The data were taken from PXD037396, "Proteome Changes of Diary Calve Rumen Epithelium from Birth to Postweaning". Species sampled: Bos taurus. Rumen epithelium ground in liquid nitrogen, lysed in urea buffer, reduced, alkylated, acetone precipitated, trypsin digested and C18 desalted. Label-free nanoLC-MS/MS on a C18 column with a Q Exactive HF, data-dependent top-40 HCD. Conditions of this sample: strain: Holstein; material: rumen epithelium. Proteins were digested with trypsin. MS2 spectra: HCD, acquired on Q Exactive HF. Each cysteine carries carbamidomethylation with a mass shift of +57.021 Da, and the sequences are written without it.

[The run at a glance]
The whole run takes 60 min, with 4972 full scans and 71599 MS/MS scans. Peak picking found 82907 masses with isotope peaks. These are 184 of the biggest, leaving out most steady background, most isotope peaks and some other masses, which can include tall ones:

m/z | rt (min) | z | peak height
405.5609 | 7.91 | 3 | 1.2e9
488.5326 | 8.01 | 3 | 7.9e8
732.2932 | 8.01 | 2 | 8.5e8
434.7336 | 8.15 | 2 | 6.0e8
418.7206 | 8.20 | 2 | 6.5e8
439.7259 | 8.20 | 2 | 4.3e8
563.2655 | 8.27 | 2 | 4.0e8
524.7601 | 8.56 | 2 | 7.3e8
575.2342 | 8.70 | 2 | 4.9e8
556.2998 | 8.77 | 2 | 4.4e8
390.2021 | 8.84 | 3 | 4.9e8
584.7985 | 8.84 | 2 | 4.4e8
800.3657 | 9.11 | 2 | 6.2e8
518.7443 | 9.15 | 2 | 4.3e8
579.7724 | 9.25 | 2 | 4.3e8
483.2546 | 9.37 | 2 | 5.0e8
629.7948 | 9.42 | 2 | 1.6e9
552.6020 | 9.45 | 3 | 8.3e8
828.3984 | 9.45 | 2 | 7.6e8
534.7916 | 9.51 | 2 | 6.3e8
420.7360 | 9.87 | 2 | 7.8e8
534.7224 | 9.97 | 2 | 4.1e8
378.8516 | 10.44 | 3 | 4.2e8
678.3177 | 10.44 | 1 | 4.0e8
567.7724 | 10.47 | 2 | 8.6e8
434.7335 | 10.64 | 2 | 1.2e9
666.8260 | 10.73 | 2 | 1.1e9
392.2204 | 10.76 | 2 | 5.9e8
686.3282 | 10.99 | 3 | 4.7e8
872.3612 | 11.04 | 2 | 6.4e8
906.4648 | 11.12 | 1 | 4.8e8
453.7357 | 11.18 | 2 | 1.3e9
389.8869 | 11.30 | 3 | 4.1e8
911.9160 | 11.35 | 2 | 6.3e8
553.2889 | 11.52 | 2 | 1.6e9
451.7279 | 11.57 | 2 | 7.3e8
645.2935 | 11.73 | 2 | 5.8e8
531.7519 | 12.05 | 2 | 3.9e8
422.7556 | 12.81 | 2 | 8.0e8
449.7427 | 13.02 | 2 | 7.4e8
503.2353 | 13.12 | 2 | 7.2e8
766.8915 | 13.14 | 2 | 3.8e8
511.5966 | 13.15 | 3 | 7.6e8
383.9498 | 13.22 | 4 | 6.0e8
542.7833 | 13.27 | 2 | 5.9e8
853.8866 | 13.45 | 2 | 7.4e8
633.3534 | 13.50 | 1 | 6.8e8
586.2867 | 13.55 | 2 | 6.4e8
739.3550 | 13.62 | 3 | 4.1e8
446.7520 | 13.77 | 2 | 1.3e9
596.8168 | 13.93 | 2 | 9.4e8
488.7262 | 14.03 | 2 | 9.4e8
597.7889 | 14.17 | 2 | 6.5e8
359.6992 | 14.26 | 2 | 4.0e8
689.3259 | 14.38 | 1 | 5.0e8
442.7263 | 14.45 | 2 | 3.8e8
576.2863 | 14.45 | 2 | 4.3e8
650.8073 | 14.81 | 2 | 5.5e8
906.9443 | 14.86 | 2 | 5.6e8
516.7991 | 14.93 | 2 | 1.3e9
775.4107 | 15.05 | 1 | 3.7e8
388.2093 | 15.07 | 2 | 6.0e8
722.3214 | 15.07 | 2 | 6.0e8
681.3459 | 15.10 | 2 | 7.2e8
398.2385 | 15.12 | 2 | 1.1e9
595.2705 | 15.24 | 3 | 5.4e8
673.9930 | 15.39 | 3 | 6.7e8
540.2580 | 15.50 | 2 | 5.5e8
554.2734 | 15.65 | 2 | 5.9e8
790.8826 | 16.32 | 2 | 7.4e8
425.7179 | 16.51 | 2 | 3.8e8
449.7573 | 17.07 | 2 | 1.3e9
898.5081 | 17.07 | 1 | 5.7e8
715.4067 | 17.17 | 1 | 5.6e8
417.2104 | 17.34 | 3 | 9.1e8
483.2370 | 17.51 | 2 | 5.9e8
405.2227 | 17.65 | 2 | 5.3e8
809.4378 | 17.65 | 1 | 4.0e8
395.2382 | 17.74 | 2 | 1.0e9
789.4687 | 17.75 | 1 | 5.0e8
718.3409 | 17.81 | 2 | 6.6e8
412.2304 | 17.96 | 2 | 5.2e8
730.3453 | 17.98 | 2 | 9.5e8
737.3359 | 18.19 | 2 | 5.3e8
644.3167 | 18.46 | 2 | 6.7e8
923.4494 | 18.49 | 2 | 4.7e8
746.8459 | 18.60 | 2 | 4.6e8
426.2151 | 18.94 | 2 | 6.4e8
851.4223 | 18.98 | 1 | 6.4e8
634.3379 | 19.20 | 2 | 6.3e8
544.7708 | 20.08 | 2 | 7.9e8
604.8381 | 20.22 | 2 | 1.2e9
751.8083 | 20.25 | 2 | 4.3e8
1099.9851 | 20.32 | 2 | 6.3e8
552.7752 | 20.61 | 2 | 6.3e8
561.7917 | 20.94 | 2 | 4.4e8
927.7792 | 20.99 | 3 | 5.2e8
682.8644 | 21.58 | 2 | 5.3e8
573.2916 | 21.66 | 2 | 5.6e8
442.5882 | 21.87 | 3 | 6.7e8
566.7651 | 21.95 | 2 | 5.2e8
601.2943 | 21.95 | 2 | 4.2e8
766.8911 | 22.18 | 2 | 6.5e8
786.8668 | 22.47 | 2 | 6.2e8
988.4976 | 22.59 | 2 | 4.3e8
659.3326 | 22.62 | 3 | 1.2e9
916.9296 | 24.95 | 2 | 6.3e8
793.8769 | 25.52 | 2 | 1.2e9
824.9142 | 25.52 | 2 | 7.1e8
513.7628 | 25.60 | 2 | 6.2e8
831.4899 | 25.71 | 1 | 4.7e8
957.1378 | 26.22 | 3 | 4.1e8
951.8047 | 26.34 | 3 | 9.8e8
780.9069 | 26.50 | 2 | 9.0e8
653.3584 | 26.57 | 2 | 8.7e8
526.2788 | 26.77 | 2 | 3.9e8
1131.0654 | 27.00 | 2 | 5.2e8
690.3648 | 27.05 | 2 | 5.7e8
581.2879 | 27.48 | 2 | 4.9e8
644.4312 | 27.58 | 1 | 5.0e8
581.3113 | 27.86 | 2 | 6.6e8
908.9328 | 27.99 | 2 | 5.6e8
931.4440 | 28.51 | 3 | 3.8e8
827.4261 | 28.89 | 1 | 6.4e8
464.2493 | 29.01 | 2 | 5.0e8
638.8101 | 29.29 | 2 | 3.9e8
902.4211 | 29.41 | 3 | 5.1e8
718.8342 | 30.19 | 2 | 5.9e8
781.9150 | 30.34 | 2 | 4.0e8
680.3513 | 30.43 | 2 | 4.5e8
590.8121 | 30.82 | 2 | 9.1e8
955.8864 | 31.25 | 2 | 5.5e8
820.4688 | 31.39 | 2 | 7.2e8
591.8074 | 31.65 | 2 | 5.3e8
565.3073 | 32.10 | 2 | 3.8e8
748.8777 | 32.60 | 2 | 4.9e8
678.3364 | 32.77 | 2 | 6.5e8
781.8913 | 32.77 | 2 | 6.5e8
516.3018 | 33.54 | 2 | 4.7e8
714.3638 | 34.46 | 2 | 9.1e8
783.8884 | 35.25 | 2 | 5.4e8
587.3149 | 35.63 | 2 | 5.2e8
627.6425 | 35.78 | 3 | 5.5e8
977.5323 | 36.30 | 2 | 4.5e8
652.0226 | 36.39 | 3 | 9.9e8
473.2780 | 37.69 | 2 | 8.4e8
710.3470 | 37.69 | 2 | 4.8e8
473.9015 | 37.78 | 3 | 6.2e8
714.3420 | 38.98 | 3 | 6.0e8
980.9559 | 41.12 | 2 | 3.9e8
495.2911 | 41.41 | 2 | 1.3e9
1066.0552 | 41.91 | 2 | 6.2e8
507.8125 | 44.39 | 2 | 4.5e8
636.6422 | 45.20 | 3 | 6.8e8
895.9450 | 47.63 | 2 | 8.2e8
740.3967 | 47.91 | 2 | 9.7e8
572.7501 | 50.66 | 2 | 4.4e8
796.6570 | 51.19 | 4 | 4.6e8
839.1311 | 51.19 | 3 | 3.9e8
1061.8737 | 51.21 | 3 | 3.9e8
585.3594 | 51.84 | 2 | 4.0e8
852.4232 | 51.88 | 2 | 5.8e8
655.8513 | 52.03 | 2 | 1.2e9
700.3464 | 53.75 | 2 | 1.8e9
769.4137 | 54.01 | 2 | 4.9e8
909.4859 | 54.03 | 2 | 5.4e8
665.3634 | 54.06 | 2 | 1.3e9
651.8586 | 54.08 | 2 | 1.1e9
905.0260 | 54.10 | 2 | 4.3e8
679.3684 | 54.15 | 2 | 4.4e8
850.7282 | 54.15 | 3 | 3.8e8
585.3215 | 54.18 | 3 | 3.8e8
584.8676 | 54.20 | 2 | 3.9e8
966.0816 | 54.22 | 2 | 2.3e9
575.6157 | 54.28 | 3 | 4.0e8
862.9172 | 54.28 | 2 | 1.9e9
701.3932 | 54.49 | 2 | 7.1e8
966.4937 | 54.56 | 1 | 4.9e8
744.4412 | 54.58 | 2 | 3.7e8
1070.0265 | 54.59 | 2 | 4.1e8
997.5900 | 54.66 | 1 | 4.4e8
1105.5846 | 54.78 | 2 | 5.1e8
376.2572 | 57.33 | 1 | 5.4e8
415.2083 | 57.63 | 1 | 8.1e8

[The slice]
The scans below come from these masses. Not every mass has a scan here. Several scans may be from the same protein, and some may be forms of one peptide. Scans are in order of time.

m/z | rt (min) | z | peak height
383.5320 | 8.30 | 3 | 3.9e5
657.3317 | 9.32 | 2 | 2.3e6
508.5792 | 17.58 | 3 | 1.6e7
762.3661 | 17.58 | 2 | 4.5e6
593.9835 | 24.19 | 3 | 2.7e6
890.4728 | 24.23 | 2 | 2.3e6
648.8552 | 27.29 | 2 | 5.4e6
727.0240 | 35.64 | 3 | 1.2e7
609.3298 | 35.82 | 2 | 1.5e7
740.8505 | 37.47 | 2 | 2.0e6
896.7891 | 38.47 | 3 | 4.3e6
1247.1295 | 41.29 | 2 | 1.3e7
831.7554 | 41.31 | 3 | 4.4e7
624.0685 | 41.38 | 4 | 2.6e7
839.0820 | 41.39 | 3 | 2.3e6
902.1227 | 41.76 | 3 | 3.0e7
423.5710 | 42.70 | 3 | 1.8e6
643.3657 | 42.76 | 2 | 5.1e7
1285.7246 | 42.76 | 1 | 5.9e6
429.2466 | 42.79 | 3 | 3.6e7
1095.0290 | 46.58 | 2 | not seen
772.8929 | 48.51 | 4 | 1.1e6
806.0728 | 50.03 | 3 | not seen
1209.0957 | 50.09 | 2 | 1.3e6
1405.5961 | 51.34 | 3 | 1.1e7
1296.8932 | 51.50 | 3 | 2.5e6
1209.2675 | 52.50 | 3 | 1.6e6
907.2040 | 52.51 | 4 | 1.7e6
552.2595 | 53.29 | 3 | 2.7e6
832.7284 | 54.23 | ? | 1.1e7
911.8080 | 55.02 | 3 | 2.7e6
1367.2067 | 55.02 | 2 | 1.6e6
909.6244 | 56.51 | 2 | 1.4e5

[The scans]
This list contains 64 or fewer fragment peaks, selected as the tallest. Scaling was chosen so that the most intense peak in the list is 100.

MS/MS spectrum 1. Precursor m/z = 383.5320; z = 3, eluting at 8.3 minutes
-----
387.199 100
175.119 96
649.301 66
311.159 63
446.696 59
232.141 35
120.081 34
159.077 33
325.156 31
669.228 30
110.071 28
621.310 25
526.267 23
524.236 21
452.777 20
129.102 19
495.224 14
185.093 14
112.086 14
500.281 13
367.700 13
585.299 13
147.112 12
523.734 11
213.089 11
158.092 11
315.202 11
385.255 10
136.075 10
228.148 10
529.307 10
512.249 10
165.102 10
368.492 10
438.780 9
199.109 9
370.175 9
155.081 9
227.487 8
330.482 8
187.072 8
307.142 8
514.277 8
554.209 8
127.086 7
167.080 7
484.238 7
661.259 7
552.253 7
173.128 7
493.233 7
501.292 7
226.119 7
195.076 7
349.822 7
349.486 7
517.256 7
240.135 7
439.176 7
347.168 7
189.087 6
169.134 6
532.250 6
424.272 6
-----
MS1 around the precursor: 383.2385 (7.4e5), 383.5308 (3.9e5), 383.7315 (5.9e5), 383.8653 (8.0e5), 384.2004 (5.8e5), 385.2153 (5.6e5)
Marked peaks: 175.119 = y1 +R | 387.199 = y3 +PD | 500.281 = y4 +L | 526.267 = y8++ | 512.249 = b4 | 649.301 = b5 +H | 325.156 = b5++ | 158.092 = y1-NH3 | 370.175 = y3-NH3 | 517.256 = y8-H2O++ | 495.224 = b4-NH3 | 199.109 = a2 | 621.310 = a5 | 552.253 = EREH internal | 110.071 = Imm-H | 112.086 = Imm-R-NH3
ID: PEREHLPDR
Confidence: 0.99

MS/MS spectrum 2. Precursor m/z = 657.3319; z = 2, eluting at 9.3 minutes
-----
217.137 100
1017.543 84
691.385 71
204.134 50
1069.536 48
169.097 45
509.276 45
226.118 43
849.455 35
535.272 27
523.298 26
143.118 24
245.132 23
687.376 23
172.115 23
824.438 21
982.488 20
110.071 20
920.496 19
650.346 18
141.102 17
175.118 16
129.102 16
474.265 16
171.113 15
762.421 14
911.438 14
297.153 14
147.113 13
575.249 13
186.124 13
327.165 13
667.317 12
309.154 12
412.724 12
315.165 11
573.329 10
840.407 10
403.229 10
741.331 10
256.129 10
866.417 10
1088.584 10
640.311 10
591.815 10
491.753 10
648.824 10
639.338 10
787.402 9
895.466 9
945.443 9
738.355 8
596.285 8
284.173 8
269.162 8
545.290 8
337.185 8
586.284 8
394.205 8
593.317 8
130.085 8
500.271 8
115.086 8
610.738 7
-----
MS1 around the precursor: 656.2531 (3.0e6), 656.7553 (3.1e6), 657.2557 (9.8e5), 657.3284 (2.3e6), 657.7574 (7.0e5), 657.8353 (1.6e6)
Marked peaks: 147.113 = y1 +K | 204.134 = y2 +G | 403.229 = y4 +AQ | 474.265 = y5 +A | 573.329 = y6 +V | 687.376 = y7 +N | 824.438 = y8 +H | 412.724 = y8++ | 895.466 = y9 +A | 491.753 = y10++ +S | 1069.536 = y11 +S | 535.272 = y11++ | 591.815 = y12++ +I | 245.132 = b2 +MI | 741.331 = b7 | 840.407 = b8 +V | 911.438 = b9 +A | 982.488 = b10 +A | 129.102 = y1-H2O | 130.085 = y1-NH3 | 186.124 = y2-H2O | 315.165 = y3-NH3 | 217.137 = a2 | 648.824 = precursor-NH3++ | 110.071 = Imm-H
ID: MISSAHNVAAQGK
Confidence: 0.99

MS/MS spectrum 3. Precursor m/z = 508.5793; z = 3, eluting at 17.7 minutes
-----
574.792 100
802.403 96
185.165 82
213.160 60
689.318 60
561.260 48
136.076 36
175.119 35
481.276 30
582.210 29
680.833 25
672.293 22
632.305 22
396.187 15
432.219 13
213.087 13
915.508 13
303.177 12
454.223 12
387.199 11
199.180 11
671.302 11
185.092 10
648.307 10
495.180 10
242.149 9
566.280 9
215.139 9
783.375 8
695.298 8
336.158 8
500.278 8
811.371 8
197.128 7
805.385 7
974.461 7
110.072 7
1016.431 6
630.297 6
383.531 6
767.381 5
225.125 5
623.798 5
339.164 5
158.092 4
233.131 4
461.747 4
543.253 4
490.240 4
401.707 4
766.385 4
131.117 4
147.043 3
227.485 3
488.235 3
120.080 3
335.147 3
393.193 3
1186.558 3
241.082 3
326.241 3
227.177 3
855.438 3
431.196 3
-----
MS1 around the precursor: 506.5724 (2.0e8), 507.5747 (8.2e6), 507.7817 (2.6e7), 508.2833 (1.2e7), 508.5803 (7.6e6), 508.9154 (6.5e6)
Relative to scan 1, the neutral mass is about 375.14 Da heavier. Recurring here: that scan's y1, y3 and y4.
Marked peaks: 175.119 = y1 +R | 387.199 = y3 +PD | 500.278 = y4 +L | 766.385 = y6 +EH | 461.747 = y7++ +R | 574.792 = y9++ +PE | 383.531 = y9+++ | 632.305 = y10++ +D | 680.833 = y11++ +P | 454.223 = y11+++ | 158.092 = y1-NH3 | 566.280 = y9-NH3++ | 623.798 = y10-NH3++ | 233.131 = a2 | 110.072 = Imm-H | 136.076 = Imm-Y
ID: YPDPEREHLPDR
Confidence: 0.99

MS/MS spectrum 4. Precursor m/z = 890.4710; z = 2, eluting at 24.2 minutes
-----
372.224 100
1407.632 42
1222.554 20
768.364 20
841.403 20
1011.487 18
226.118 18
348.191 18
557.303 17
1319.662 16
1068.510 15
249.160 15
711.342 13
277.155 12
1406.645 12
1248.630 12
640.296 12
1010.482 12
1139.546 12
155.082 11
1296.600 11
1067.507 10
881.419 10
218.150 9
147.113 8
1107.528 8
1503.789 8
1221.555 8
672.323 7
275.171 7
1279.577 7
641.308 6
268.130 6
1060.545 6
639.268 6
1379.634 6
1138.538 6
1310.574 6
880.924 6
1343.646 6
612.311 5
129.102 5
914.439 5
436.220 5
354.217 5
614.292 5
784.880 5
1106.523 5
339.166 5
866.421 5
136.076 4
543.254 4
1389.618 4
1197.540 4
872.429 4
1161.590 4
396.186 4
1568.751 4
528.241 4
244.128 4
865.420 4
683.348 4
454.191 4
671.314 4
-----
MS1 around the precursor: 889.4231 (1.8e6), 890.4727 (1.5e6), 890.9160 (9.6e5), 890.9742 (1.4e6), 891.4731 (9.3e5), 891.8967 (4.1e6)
Marked peaks: 147.113 = y1 +K | 1060.545 = y9 | 1161.590 = y10 +T | 1248.630 = y11 +S | 1319.662 = y12 +A | 1503.789 = y14 +AI | 277.155 = b2 +YI | 348.191 = b3 +A | 129.102 = y1-H2O | 249.160 = a2 | 136.076 = Imm-Y
ID: YIAIASTTVETKEPEK
Confidence: 0.90

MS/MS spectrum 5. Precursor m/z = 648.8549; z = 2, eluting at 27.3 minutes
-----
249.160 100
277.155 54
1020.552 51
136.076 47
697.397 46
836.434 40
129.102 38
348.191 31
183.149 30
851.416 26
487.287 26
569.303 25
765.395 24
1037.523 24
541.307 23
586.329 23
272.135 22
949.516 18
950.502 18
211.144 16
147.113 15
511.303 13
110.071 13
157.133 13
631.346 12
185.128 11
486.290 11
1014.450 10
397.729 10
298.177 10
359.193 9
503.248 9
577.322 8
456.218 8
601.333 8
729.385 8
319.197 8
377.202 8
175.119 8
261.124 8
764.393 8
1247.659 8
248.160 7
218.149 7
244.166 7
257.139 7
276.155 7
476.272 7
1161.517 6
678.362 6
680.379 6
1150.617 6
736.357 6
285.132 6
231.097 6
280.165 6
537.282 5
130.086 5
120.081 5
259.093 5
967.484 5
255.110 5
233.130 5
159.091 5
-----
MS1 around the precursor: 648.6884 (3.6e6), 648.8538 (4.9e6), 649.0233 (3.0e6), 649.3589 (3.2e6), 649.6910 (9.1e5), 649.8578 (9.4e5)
Relative to scan 4, this peptide measures about 483.23 Da lighter. Recurring here: that scan's b2, b3 and y1. Moved by the same mass: scan 4's y9 to 577.322 (y5 here), y10 to 678.362 (y6 here), y11 to 765.395 (y7 here), y12 to 836.434 (y8 here), y14 to 1020.552 (y10 here).
Marked peaks: 147.113 = y1 +K | 248.160 = y2 +T | 377.202 = y3 +E | 476.272 = y4 +V | 577.322 = y5 +T | 678.362 = y6 +T | 765.395 = y7 +S | 836.434 = y8 +A | 949.516 = y9 +I | 1020.552 = y10 +A | 277.155 = b2 +YI | 348.191 = b3 +A | 129.102 = y1-H2O | 130.086 = y1-NH3 | 359.193 = y3-H2O | 601.333 = b6-H2O | 249.160 = a2 | 157.133 = IA-CO internal | 185.128 = IA internal | 231.097 = ET internal | 136.076 = Imm-Y
ID: YIAIASTTVETK
Confidence: 0.99

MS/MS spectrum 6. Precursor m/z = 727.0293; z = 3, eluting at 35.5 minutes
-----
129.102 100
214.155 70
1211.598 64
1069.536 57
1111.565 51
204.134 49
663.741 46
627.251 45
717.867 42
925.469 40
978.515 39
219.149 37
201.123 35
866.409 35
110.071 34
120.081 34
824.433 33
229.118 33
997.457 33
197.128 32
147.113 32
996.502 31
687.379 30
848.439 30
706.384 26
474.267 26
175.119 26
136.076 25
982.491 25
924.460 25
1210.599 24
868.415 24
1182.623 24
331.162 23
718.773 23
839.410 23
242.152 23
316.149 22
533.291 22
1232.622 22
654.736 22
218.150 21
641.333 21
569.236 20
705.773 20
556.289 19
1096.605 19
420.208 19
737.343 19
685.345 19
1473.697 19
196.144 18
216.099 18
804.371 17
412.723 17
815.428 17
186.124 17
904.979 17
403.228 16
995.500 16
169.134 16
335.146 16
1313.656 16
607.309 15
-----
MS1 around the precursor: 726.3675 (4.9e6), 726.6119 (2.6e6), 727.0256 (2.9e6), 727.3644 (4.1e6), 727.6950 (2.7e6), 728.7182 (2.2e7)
Against scan 2, the neutral mass is about 865.42 Da heavier. Recurring here: scan 2's y1, y2, y4, y5, y7, y8, y8++ and y11.
Marked peaks: 147.113 = y1 +K | 204.134 = y2 +G | 403.228 = y4 +AQ | 474.267 = y5 +A | 687.379 = y7 +NV | 824.433 = y8 +H | 412.723 = y8++ | 1069.536 = y11 +SSA | 1182.623 = y12 +I | 1313.656 = y13 +M | 1473.697 = y14 +C | 737.343 = y14++ | 868.415 = y16++ +YV | 331.162 = b3 +KSD | 607.309 = b5 +IY | 706.384 = b6 +V | 866.409 = b7 +C | 997.457 = b8 +M | 129.102 = y1-H2O | 186.124 = y2-H2O | 316.149 = SDI internal | 110.071 = Imm-H | 136.076 = Imm-Y
ID: KSDIYVCMISSAHNVAAQGK
Confidence: 0.99
Likely also present: QISQAYEVLSDAK, 2+, precursor 726.37. Ions: 218.150 = y2 | 242.152 = b2 | 420.208 = y4 | 533.291 = y5 | 995.500 = y9 | 1210.599 = y11

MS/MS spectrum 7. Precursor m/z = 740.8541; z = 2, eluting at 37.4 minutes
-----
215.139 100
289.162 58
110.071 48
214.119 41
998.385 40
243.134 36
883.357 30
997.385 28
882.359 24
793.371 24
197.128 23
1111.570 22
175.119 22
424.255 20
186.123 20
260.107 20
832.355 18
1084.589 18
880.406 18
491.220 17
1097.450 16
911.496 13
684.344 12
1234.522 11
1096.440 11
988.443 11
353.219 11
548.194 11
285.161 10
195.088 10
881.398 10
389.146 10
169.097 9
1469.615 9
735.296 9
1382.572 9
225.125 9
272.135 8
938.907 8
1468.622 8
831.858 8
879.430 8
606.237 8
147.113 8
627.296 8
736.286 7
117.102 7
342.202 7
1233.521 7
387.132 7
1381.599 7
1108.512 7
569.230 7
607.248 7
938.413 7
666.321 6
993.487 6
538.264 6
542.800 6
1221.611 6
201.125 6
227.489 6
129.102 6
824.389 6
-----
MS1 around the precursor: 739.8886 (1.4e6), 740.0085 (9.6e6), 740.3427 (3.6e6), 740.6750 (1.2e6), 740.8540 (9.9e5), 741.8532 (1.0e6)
Marked peaks: 147.113 = y1 +K | 793.371 = y7 | 880.406 = y8 +S | 993.487 = y9 +L | 1108.512 = y10 +D | 1221.611 = y11 +L | 260.107 = b2 +VC | 129.102 = y1-H2O | 824.389 = b8-H2O
ID: VCLDLSPGYDN[Deamidated]VK
Confidence: 0.75

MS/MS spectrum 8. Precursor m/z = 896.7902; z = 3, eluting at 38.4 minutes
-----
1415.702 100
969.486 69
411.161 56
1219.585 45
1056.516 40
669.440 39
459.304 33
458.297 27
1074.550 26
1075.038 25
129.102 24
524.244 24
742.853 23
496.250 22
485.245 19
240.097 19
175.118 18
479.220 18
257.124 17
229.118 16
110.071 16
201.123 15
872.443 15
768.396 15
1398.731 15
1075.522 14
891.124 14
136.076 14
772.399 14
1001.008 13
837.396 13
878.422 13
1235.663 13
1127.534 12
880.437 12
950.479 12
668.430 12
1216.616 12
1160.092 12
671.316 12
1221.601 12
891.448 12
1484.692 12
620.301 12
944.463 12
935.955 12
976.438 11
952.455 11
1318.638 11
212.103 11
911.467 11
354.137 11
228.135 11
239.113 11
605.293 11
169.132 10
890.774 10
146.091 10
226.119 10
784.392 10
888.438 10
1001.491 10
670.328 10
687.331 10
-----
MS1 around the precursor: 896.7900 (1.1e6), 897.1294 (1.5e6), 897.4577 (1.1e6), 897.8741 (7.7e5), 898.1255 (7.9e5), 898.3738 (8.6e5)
Marked peaks: 175.118 = y1 +R | 872.443 = y7 | 969.486 = y8 +P | 485.245 = y8++ | 1056.516 = y9 +S | 1219.585 = y10 +Y | 1318.638 = y11 +V | 1415.702 = y12 +P | 772.399 = y13++ +K | 880.437 = y15++ +TD | 944.463 = y16++ +Q | 1001.008 = y17++ +I | 1074.550 = y18++ +F | 1216.616 = y21++ +NGI | 257.124 = b2 +QQ | 1001.491 = b18++ | 952.455 = y8-NH3 | 935.955 = y16-NH3++ | 239.113 = b2-H2O | 240.097 = b2-NH3 | 354.137 = b3-NH3 | 411.161 = b4-NH3 | 524.244 = b5-NH3 | 670.328 = b6-H2O | 671.316 = b6-NH3 | 784.392 = b7-NH3 | 911.467 = b8-H2O | 1127.534 = b10-H2O | 890.774 = precursor-H2O+++ | 201.123 = EV-CO internal | 229.118 = EV internal | 110.071 = Imm-H | 136.076 = Imm-Y
ID: QQNGIFIQTDKPVYSPGQEVHFR
Confidence: 0.99

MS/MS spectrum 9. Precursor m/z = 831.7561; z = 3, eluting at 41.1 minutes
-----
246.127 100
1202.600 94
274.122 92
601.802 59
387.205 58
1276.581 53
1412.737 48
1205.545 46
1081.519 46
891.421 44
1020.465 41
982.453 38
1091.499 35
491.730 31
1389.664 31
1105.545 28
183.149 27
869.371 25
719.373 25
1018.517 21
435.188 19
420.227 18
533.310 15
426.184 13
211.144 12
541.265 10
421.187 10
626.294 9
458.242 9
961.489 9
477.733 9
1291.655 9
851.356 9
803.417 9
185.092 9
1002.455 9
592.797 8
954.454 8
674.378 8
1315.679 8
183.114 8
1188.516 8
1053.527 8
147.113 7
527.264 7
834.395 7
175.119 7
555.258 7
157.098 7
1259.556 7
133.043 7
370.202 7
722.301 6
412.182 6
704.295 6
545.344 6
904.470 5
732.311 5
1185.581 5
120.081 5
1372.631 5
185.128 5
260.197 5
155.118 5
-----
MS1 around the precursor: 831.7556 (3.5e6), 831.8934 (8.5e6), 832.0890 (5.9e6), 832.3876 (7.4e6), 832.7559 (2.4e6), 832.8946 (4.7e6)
Marked peaks: 175.119 = y1 +R | 545.344 = y5 | 674.378 = y6 +E | 803.417 = y7 +E | 904.470 = y8 +T | 961.489 = y9 +G | 1018.517 = y10 +G | 1105.545 = y11 +S | 1202.600 = y12 +P | 601.802 = y12++ | 1315.679 = y13 +L | 1412.737 = y14 +P | 1053.527 = y20++ | 722.301 = b6 | 869.371 = b7 +F | 435.188 = b7++ | 982.453 = b8 +L | 491.730 = b8++ | 1081.519 = b9 +V | 541.265 = b9++ | 1291.655 = b11 +PL | 1185.581 = y12-NH3 | 592.797 = y12-H2O++ | 370.202 = b3-H2O | 704.295 = b6-H2O | 851.356 = b7-H2O | 426.184 = b7-H2O++ | 954.454 = a8 | 157.098 = PS-CO internal | 183.149 = PL-CO internal | 185.092 = PS internal | 211.144 = PL internal | 120.081 = Imm-F | 133.043 = Imm-C(cam)
ID: HLHCSSFLVPLPSGGTEEVATVR
Confidence: 0.99
Likely also present: CLLANAEGDGELCIK, 2+, precursor 831.88. Ions: 147.113 = y1 | 260.197 = y2 | 274.122 = b2 | 387.205 = b3 | 420.227 = y3 | 458.242 = b4 | 533.310 = y4 | 719.373 = y6 | 834.395 = y7 | 891.421 = y8 | 1020.465 = y9 | 1091.499 = y10 | 1205.545 = y11 | 1276.581 = y12 | 1389.664 = y13

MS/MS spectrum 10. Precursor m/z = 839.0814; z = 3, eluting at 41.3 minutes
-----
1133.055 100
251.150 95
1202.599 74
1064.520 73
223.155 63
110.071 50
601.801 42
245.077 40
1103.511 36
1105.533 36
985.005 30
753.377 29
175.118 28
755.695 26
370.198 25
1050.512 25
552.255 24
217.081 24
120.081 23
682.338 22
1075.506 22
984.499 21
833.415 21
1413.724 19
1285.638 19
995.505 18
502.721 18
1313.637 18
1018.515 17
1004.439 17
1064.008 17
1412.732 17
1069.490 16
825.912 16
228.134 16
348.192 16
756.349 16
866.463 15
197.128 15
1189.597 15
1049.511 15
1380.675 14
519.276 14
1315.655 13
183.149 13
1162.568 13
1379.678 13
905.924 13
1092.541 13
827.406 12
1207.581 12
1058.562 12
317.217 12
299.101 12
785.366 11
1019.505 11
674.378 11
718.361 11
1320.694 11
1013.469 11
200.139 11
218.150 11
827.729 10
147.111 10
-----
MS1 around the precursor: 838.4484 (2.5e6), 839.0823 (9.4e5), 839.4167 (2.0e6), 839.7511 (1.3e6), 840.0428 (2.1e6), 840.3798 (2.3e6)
Marked peaks: no ion series assigned
ID: none found

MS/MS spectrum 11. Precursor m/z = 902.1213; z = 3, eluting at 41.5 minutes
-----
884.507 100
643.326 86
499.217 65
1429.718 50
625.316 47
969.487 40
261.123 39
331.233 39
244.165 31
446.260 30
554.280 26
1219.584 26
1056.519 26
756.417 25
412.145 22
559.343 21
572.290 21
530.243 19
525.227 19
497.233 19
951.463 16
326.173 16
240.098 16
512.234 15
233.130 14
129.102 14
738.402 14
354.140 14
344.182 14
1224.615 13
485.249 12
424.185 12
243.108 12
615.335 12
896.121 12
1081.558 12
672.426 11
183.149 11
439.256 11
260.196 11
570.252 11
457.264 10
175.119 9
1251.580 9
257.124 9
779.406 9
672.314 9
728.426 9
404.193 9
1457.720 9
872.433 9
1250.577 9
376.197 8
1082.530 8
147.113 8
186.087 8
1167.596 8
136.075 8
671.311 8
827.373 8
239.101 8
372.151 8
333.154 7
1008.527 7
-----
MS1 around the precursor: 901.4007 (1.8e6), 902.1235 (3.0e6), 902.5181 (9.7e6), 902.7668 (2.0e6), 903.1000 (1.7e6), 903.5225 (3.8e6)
Marked peaks: 175.119 = y1 +R | 344.182 = y5++ | 872.433 = y7 +GQ | 969.487 = y8 +P | 485.249 = y8++ | 1056.519 = y9 +S | 1219.584 = y10 +Y | 1167.596 = y20++ | 1224.615 = y21++ +N | 257.124 = b2 +QQ | 240.098 = b2-NH3 | 354.140 = b3-NH3 | 671.311 = b6-NH3 | 896.121 = precursor-H2O+++ | 136.075 = Imm-Y
ID: QQNGIFIQTDKP[Oxidation]VYSPGQEVHFR
Confidence: 0.35

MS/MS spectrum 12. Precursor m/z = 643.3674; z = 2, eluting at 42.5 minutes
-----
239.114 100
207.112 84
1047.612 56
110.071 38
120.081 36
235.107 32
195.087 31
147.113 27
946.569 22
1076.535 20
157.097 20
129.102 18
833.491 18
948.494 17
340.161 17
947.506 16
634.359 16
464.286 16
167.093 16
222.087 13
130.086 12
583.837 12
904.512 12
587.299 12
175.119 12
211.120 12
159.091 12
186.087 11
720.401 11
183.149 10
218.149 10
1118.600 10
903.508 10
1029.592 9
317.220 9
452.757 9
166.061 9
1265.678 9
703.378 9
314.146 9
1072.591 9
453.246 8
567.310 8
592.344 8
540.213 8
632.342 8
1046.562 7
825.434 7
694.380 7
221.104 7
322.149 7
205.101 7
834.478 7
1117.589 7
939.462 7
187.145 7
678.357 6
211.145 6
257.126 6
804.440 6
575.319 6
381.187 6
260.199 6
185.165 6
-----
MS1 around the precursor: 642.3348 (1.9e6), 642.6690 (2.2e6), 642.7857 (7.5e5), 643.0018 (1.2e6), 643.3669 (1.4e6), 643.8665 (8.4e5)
Marked peaks: 147.113 = y1 +K | 260.199 = y2 +L | 317.220 = y3 +G | 464.286 = y4 +F | 592.344 = y5 +Q | 720.401 = y6 +Q | 833.491 = y7 +L | 946.569 = y8 +L | 1047.612 = y9 +T | 239.114 = b2 +TH | 340.161 = b3 +T | 453.246 = b4 +L | 694.380 = b6 +LQ | 129.102 = y1-H2O | 130.086 = y1-NH3 | 575.319 = y5-NH3 | 703.378 = y6-NH3 | 583.837 = y10-H2O++ | 221.104 = b2-H2O | 322.149 = b3-H2O | 804.440 = b7-H2O | 211.120 = a2 | 634.359 = precursor-H2O++ | 257.126 = QQ internal | 110.071 = Imm-H | 120.081 = Imm-F
ID: THTLLQQFGLK
Confidence: 0.99

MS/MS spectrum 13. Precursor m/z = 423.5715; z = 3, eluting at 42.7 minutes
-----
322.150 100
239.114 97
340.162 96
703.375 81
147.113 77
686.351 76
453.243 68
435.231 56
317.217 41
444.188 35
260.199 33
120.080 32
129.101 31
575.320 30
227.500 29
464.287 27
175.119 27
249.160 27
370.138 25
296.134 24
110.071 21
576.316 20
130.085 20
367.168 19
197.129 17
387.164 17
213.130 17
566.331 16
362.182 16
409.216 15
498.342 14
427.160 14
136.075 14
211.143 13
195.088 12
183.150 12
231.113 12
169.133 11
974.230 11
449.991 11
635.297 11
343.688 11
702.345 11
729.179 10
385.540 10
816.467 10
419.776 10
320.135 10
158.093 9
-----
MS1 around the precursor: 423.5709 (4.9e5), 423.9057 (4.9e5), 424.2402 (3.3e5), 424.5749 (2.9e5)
Marked peaks: 147.113 = y1 +K | 260.199 = y2 +L | 317.217 = y3 +G | 464.287 = y4 +F | 575.320 = y5 +Q[Ammonia-loss] | 703.375 = y6 +Q | 816.467 = y7 +L | 239.114 = b2 +TH | 340.162 = b3 +T | 453.243 = b4 +L | 566.331 = b5 +L | 129.101 = y1-H2O | 130.085 = y1-NH3 | 686.351 = y6-NH3 | 322.150 = b3-H2O | 435.231 = b4-H2O | 387.164 = QQ[Ammonia-loss]F internal | 444.188 = QQ[Ammonia-loss]FG internal | 110.071 = Imm-H | 120.080 = Imm-F
ID: THTLLQQ[Ammonia-loss]FGLK
Confidence: 0.45
Not ruled out: THTLLQ[Ammonia-loss]QFGLK 0.30

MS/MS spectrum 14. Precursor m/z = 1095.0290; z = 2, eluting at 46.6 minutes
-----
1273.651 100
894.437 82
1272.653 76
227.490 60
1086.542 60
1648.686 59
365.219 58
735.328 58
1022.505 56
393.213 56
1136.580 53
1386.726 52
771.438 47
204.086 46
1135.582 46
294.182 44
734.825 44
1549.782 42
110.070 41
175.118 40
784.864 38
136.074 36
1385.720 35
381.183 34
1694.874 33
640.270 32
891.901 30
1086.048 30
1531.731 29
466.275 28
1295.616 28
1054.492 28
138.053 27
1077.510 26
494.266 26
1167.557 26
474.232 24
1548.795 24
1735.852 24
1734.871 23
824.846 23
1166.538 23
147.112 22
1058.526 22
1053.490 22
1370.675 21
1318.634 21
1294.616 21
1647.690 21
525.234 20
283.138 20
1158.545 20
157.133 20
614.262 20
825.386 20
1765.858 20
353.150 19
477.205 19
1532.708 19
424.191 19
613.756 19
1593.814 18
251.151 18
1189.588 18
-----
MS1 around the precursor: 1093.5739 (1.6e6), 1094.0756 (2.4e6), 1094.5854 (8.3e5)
Marked peaks: no ion series assigned
ID: unidentified

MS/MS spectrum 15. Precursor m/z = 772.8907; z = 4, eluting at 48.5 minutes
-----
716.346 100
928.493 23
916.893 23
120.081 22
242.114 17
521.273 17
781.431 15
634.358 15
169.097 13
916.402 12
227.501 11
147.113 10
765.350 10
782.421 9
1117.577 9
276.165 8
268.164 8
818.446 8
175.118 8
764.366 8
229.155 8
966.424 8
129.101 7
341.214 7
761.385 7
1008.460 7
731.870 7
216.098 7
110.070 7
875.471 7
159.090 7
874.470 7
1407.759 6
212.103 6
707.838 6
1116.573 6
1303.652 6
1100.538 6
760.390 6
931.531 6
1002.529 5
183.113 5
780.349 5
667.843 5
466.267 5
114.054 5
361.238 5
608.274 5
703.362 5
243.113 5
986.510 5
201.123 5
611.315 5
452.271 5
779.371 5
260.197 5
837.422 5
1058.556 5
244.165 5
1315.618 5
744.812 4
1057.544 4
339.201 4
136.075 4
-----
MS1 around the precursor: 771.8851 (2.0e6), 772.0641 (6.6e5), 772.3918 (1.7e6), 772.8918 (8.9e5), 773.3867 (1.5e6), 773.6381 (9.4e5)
Marked peaks: 147.113 = y1 +K | 260.197 = y2 +I | 361.238 = y3 +T | 521.273 = y4 +C | 634.358 = y5 +I | 781.431 = y6 +F | 928.493 = y7 +F | 818.446 = b8 | 931.531 = b9 +L | 466.267 = b9++ | 667.843 = b13++ | 703.362 = b14++ +A | 731.870 = b15++ +G | 837.422 = b17++ +PN | 129.101 = y1-H2O | 212.103 = GPG internal | 110.070 = Imm-H | 120.081 = Imm-F
ID: LKHEGPGVLSMANAGPNTNGSQFFICTIK
Confidence: 0.90

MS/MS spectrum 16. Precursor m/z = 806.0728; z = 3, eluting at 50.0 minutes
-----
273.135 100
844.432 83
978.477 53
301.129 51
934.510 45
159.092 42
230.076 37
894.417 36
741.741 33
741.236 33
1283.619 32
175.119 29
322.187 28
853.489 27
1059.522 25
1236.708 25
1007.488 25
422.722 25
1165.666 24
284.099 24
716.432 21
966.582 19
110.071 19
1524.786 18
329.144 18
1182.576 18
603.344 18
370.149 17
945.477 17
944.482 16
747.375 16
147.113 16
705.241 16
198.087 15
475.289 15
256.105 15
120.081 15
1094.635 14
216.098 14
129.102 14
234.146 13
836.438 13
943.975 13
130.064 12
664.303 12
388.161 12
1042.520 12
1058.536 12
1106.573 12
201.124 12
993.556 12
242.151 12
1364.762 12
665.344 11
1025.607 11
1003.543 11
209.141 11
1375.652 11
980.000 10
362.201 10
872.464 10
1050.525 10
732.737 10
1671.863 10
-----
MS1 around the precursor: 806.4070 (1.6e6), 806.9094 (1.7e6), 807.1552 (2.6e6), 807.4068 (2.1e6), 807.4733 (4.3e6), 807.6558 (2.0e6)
Marked peaks: 147.113 = y1 +K | 234.146 = y2 +S | 362.201 = y3 +Q | 475.289 = y4 +L | 603.344 = y5 +Q | 716.432 = y6 +L | 853.489 = y7 +H | 966.582 = y8 +L | 1094.635 = y9 +Q | 1165.666 = y10 +A | 1236.708 = y11 +A | 1364.762 = y12 +Q | 1524.786 = y13 +C | 1671.863 = y14 +F | 836.438 = y14++ | 943.975 = y17++ +GSA | 1058.536 = y20++ +SAA | 301.129 = b2 +NW | 388.161 = b3 +S | 129.102 = y1-H2O | 284.099 = b2-NH3 | 370.149 = b3-H2O | 273.135 = a2 | 198.087 = QS-H2O internal | 216.098 = QS internal | 242.151 = QL internal | 110.071 = Imm-H | 120.081 = Imm-F | 159.092 = Imm-W | 944.482 = y17++ iso1
ID: NWSAAGSAFCQAAQLHLQLQSK
Confidence: 0.90

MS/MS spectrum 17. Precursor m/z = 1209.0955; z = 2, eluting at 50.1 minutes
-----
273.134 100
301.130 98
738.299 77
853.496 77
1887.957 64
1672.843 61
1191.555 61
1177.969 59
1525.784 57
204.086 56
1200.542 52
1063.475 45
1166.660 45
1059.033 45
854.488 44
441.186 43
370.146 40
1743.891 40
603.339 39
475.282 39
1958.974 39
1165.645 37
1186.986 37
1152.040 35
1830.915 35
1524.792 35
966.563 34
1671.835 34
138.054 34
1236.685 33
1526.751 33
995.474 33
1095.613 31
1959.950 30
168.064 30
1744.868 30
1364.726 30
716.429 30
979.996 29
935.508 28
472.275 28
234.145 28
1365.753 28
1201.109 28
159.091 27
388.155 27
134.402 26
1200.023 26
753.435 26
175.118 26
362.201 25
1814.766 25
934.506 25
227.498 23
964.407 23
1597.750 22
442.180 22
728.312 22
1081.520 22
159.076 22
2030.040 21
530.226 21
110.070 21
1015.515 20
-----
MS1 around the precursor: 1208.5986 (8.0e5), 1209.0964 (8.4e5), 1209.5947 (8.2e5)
Against scan 16, the neutral mass is about 0.98 Da heavier. Shared peaks include scan 16's b3, y2, y3, y4, y5, y6, y7 and y8. Shifted by that mass: that scan's y9 to 1095.613, y10 to 1166.660, y12 to 1365.753, y13 to 1525.784, y14 to 1672.843.
Marked peaks: 234.145 = y2 +SK | 362.201 = y3 +Q | 475.282 = y4 +L | 603.339 = y5 +Q | 716.429 = y6 +L | 853.496 = y7 +H | 966.563 = y8 +L | 1095.613 = y9 +Q[Deamidated] | 1166.660 = y10 +A | 1365.753 = y12 +QA | 1525.784 = y13 +C | 1672.843 = y14 +F | 1743.891 = y15 +A | 1830.915 = y16 +S | 1887.957 = y17 +G | 1958.974 = y18 +A | 979.996 = y18++ | 2030.040 = y19 +A | 1015.515 = y19++ | 1059.033 = y20++ +S | 301.130 = b2 +NW | 388.155 = b3 +S | 530.226 = b5 +AA | 370.146 = b3-H2O | 441.186 = b4-H2O | 442.180 = b4-NH3 | 728.312 = b8-NH3 | 273.134 = a2 | 159.076 = SA internal | 110.070 = Imm-H | 159.091 = Imm-W
ID: NWSAAGSAFCQAAQ[Deamidated]LHLQLQSK
Confidence: 0.98

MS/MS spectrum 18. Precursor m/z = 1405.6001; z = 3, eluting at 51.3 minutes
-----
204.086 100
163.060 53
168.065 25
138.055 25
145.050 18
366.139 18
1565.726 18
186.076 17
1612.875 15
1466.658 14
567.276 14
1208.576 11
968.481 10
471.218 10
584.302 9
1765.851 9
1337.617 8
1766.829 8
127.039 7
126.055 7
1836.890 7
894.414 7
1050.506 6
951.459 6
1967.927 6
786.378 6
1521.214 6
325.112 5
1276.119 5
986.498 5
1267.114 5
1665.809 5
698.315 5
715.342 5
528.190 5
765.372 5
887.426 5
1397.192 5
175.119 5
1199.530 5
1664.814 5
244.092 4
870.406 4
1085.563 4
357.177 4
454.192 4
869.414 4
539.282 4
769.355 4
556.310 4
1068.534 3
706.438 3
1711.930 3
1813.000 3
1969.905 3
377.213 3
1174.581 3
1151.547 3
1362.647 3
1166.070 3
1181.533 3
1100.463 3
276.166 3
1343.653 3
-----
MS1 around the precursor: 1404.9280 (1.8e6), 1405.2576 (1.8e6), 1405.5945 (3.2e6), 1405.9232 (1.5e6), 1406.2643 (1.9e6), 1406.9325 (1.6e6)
Marked peaks: 175.119 = y1 +R | 276.166 = y2 +T | 377.213 = y3 +T | 1362.647 = y13 | 244.092 = b2 +QD | 357.177 = b3 +I | 471.218 = b4 +N | 584.302 = b5 +I | 715.342 = b6 +M | 786.378 = b7 +A | 887.426 = b8 +T | 986.498 = b9 +V | 1085.563 = b10 +V | 1343.653 = b12 +EE | 454.192 = b4-NH3 | 567.276 = b5-NH3 | 698.315 = b6-NH3 | 769.355 = b7-NH3 | 869.414 = b8-H2O | 870.406 = b8-NH3 | 968.481 = b9-H2O | 1068.534 = b10-NH3 | 556.310 = a5 | 138.055 = oxonium HexNAc fragment | 168.065 = oxonium HexNAc-2H2O | 186.076 = oxonium HexNAc-H2O | 204.086 = oxonium HexNAc | 366.139 = oxonium HexHexNAc | 528.190 = oxonium Hex2HexNAc | 1174.581 = Y0++ | 1276.119 = Y1++
ID: QDINIMATVVEEGTGVEAN[Glycan:HexNAc2Hex9]TTR via the M+2 peak
Confidence: 0.90

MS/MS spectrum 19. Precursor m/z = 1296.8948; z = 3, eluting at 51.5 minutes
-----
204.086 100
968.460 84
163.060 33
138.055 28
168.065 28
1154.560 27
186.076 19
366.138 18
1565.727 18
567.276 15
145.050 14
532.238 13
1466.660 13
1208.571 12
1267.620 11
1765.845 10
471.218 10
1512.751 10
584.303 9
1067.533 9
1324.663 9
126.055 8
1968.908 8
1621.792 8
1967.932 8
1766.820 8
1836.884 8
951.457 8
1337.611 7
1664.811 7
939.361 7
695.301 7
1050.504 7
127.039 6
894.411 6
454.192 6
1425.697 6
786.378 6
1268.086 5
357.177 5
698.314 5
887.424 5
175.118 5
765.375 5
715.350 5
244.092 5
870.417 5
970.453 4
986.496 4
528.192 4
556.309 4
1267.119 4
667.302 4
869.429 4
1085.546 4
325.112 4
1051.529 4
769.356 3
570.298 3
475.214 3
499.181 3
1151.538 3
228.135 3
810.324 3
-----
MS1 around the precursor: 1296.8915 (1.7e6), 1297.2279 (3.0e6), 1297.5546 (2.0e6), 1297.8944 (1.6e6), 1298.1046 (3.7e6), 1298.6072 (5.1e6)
Marked peaks: no ion series assigned
ID: unknown

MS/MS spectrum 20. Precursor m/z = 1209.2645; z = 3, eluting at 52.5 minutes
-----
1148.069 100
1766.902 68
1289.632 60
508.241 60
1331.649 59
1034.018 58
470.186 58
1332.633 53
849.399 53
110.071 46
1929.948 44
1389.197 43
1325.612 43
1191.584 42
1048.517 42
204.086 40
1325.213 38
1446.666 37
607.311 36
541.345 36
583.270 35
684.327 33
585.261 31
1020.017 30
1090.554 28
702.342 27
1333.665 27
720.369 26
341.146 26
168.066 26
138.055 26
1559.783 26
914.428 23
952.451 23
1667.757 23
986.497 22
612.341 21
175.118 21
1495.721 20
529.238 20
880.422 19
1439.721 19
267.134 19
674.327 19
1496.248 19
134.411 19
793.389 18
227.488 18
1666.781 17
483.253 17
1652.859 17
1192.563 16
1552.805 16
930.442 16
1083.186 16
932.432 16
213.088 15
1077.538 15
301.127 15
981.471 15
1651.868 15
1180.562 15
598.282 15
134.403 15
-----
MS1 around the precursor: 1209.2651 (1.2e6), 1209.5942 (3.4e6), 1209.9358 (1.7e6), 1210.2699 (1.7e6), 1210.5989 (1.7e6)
Marked peaks: 267.134 = y2 +TF | 849.399 = y7 | 1048.517 = y9 +AK | 1331.649 = y12 +PAD | 1446.666 = y13 +D | 1559.783 = y14 +I | 930.442 = y16++ +YH | 986.497 = b9 | 1439.721 = b13 | 720.369 = b13++ | 1552.805 = b14 +L | 1651.868 = b15 +V | 1766.902 = b16 +D | 1929.948 = b17 +Y | 1034.018 = b18++ +H | 1090.554 = b19++ +I | 1148.069 = b20++ +D | 1289.632 = b23++ +PAD | 1389.197 = b25++ +AK | 213.088 = DP internal | 301.127 = YH internal | 341.146 = PDQ internal | 470.186 = PDQE internal | 483.253 = PADAK internal | 529.238 = DYHI internal | 583.270 = PDQEI internal | 110.071 = Imm-H | 1652.859 = b15 iso1
ID: LSGILECGRPQEVLVDYHIDPADAKPDQEITF
Confidence: 0.90

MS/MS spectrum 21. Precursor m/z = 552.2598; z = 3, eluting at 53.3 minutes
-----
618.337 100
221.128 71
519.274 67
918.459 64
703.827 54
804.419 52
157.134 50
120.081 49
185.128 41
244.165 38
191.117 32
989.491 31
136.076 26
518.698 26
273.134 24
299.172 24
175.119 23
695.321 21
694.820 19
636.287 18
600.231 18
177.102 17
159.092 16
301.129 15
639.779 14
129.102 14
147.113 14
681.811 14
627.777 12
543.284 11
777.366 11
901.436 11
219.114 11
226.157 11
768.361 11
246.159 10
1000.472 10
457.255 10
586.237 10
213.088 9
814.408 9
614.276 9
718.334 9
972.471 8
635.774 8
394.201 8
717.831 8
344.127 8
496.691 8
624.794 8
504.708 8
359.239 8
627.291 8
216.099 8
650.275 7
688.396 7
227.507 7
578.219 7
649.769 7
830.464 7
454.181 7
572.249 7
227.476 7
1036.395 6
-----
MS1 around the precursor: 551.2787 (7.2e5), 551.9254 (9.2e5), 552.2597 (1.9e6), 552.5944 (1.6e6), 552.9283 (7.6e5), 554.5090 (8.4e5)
Marked peaks: 147.113 = y1 +K | 244.165 = y2 +P | 624.794 = y10++ | 703.827 = y12++ +GT | 777.366 = y13++ +F | 1036.395 = b9 | 129.102 = y1-H2O | 226.157 = y2-H2O | 694.820 = y12-H2O++ | 695.321 = y12-NH3++ | 768.361 = y13-H2O++ | 221.128 = a2 | 120.081 = Imm-F | 136.076 = Imm-Y
ID: TFGTFSVEEYVLPK and a calcium ion in place of two protons (+37.947 Da), position not fixed by the fragments
Confidence: 0.40

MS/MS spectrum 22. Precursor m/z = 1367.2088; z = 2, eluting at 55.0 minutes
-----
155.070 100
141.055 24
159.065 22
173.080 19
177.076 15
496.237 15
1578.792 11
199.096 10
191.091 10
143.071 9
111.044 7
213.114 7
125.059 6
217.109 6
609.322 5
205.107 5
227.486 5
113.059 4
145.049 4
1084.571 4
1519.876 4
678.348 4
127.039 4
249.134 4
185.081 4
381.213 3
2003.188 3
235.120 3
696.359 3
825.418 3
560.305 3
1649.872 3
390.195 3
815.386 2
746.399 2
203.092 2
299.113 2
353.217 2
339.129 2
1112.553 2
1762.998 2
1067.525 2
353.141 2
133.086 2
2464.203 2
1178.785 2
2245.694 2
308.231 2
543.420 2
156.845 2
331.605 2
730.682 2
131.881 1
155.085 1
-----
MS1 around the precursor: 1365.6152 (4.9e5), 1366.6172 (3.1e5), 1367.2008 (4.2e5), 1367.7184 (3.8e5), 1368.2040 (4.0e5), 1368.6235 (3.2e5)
Marked peaks: 390.195 = y4 | 560.305 = y6 +AV | 746.399 = y8 +SV | 1067.525 = y11 +GTY | 1578.792 = y16 | 825.418 = y17++ +A | 381.213 = b4 | 496.237 = b5 +D | 609.322 = b6 +L | 696.359 = b7 +S | 1084.571 = b10 +FQL | 678.348 = b7-H2O | 353.217 = a4
ID: [Gln->pyro-Glu]-QGIVDLSFQLAPEATLGTYSVAVADGK
Confidence: 0.90

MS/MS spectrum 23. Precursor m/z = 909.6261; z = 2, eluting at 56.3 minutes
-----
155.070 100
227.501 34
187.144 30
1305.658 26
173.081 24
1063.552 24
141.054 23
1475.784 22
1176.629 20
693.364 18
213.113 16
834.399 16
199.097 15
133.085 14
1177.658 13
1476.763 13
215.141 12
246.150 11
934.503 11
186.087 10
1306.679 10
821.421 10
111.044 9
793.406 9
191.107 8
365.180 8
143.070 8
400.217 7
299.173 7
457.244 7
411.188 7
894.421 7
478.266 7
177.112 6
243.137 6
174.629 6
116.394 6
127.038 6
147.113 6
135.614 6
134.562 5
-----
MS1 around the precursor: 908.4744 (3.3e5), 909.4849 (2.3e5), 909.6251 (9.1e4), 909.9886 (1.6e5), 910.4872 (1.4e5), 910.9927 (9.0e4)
Marked peaks: no ion series assigned
ID: no reliable match
Seems to contain ions of: TLQGLEIELQSQLSMK, 2+, precursor 909.48. Ions: 147.113 = y1 | 215.141 = b2 | 400.217 = b4 | 478.266 = y4 | 693.364 = y6 | 821.421 = y7 | 934.503 = y8 | 1063.552 = y9 | 1176.629 = y10 | 1475.784 = y13

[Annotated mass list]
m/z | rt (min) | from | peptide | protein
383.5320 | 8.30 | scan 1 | PEREHLPDR | A2ML1
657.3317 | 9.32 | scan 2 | MISSAHNVAAQGK | GDI2
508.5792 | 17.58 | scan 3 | YPDPEREHLPDR | A2ML1
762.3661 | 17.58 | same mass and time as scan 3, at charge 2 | YPDPEREHLPDR | A2ML1
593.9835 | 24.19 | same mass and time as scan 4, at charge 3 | YIAIASTTVETKEPEK | GDI2
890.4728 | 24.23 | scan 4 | YIAIASTTVETKEPEK | GDI2
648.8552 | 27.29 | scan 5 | YIAIASTTVETK | GDI2
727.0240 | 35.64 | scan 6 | KSDIYVCMISSAHNVAAQGK | GDI2
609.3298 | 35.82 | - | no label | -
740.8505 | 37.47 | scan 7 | VCLDLSPGYDN[Deamidated]VK (uncertain) | A2ML1, if the peptide is right
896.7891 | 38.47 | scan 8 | QQNGIFIQTDKPVYSPGQEVHFR | A2ML1
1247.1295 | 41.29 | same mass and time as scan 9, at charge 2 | HLHCSSFLVPLPSGGTEEVATVR | A2ML1
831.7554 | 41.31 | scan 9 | HLHCSSFLVPLPSGGTEEVATVR | A2ML1
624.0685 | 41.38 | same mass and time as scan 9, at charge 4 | HLHCSSFLVPLPSGGTEEVATVR | A2ML1
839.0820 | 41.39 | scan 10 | no label | -
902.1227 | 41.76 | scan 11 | QQNGIFIQTDKP[Oxidation]VYSPGQEVHFR (only a guess) | A2ML1, if the peptide is right
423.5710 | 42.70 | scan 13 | THTLLQQ[Ammonia-loss]FGLK (only a guess) | A2ML1, if the peptide is right
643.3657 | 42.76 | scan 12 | THTLLQQFGLK | A2ML1
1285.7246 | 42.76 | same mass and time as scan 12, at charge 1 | THTLLQQFGLK | A2ML1
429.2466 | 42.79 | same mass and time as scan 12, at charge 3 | THTLLQQFGLK | A2ML1
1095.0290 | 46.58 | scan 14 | no label | -
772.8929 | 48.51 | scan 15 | LKHEGPGVLSMANAGPNTNGSQFFICTIK | PPIF
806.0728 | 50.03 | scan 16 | NWSAAGSAFCQAAQLHLQLQSK | a variant or close relative of NAPA
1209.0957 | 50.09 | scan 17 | NWSAAGSAFCQAAQ[Deamidated]LHLQLQSK | a variant or close relative of NAPA
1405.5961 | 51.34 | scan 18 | QDINIMATVVEEGTGVEAN[Glycan:HexNAc2Hex9]TTR via the M+2 peak | A2ML1
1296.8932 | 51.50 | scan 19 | no label | -
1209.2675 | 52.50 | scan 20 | LSGILECGRPQEVLVDYHIDPADAKPDQEITF | A2ML1
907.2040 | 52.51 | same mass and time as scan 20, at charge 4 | LSGILECGRPQEVLVDYHIDPADAKPDQEITF | A2ML1
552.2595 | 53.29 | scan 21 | TFGTFSVEEYVLPK and a calcium ion in place of two protons (+37.947 Da), position not fixed by the fragments (only a guess) | A2ML1, if the peptide is right
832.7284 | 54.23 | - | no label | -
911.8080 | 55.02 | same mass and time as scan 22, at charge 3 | [Gln->pyro-Glu]-QGIVDLSFQLAPEATLGTYSVAVADGK | A2ML1
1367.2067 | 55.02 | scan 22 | [Gln->pyro-Glu]-QGIVDLSFQLAPEATLGTYSVAVADGK | A2ML1
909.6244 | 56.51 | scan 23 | no label | -

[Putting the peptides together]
- Scans 1, 3, 8, 9, 12, 18, 20 and 22: 8 peptides of Alpha-2-macroglobulin like 1 (A2ML1, F1MB32). These scans cover residues 64-74, 77-99, 120-142, 180-206, 269-280, 312-333 and 459-490 of its 1458 residues. Scans 7, 11, 13 and 21 may belong here too.
- Scans 2, 4, 5 and 6: 4 peptides of Rab GDP dissociation inhibitor beta (GDI2, P50397). These scans cover residues 329-364 of its 445 residues.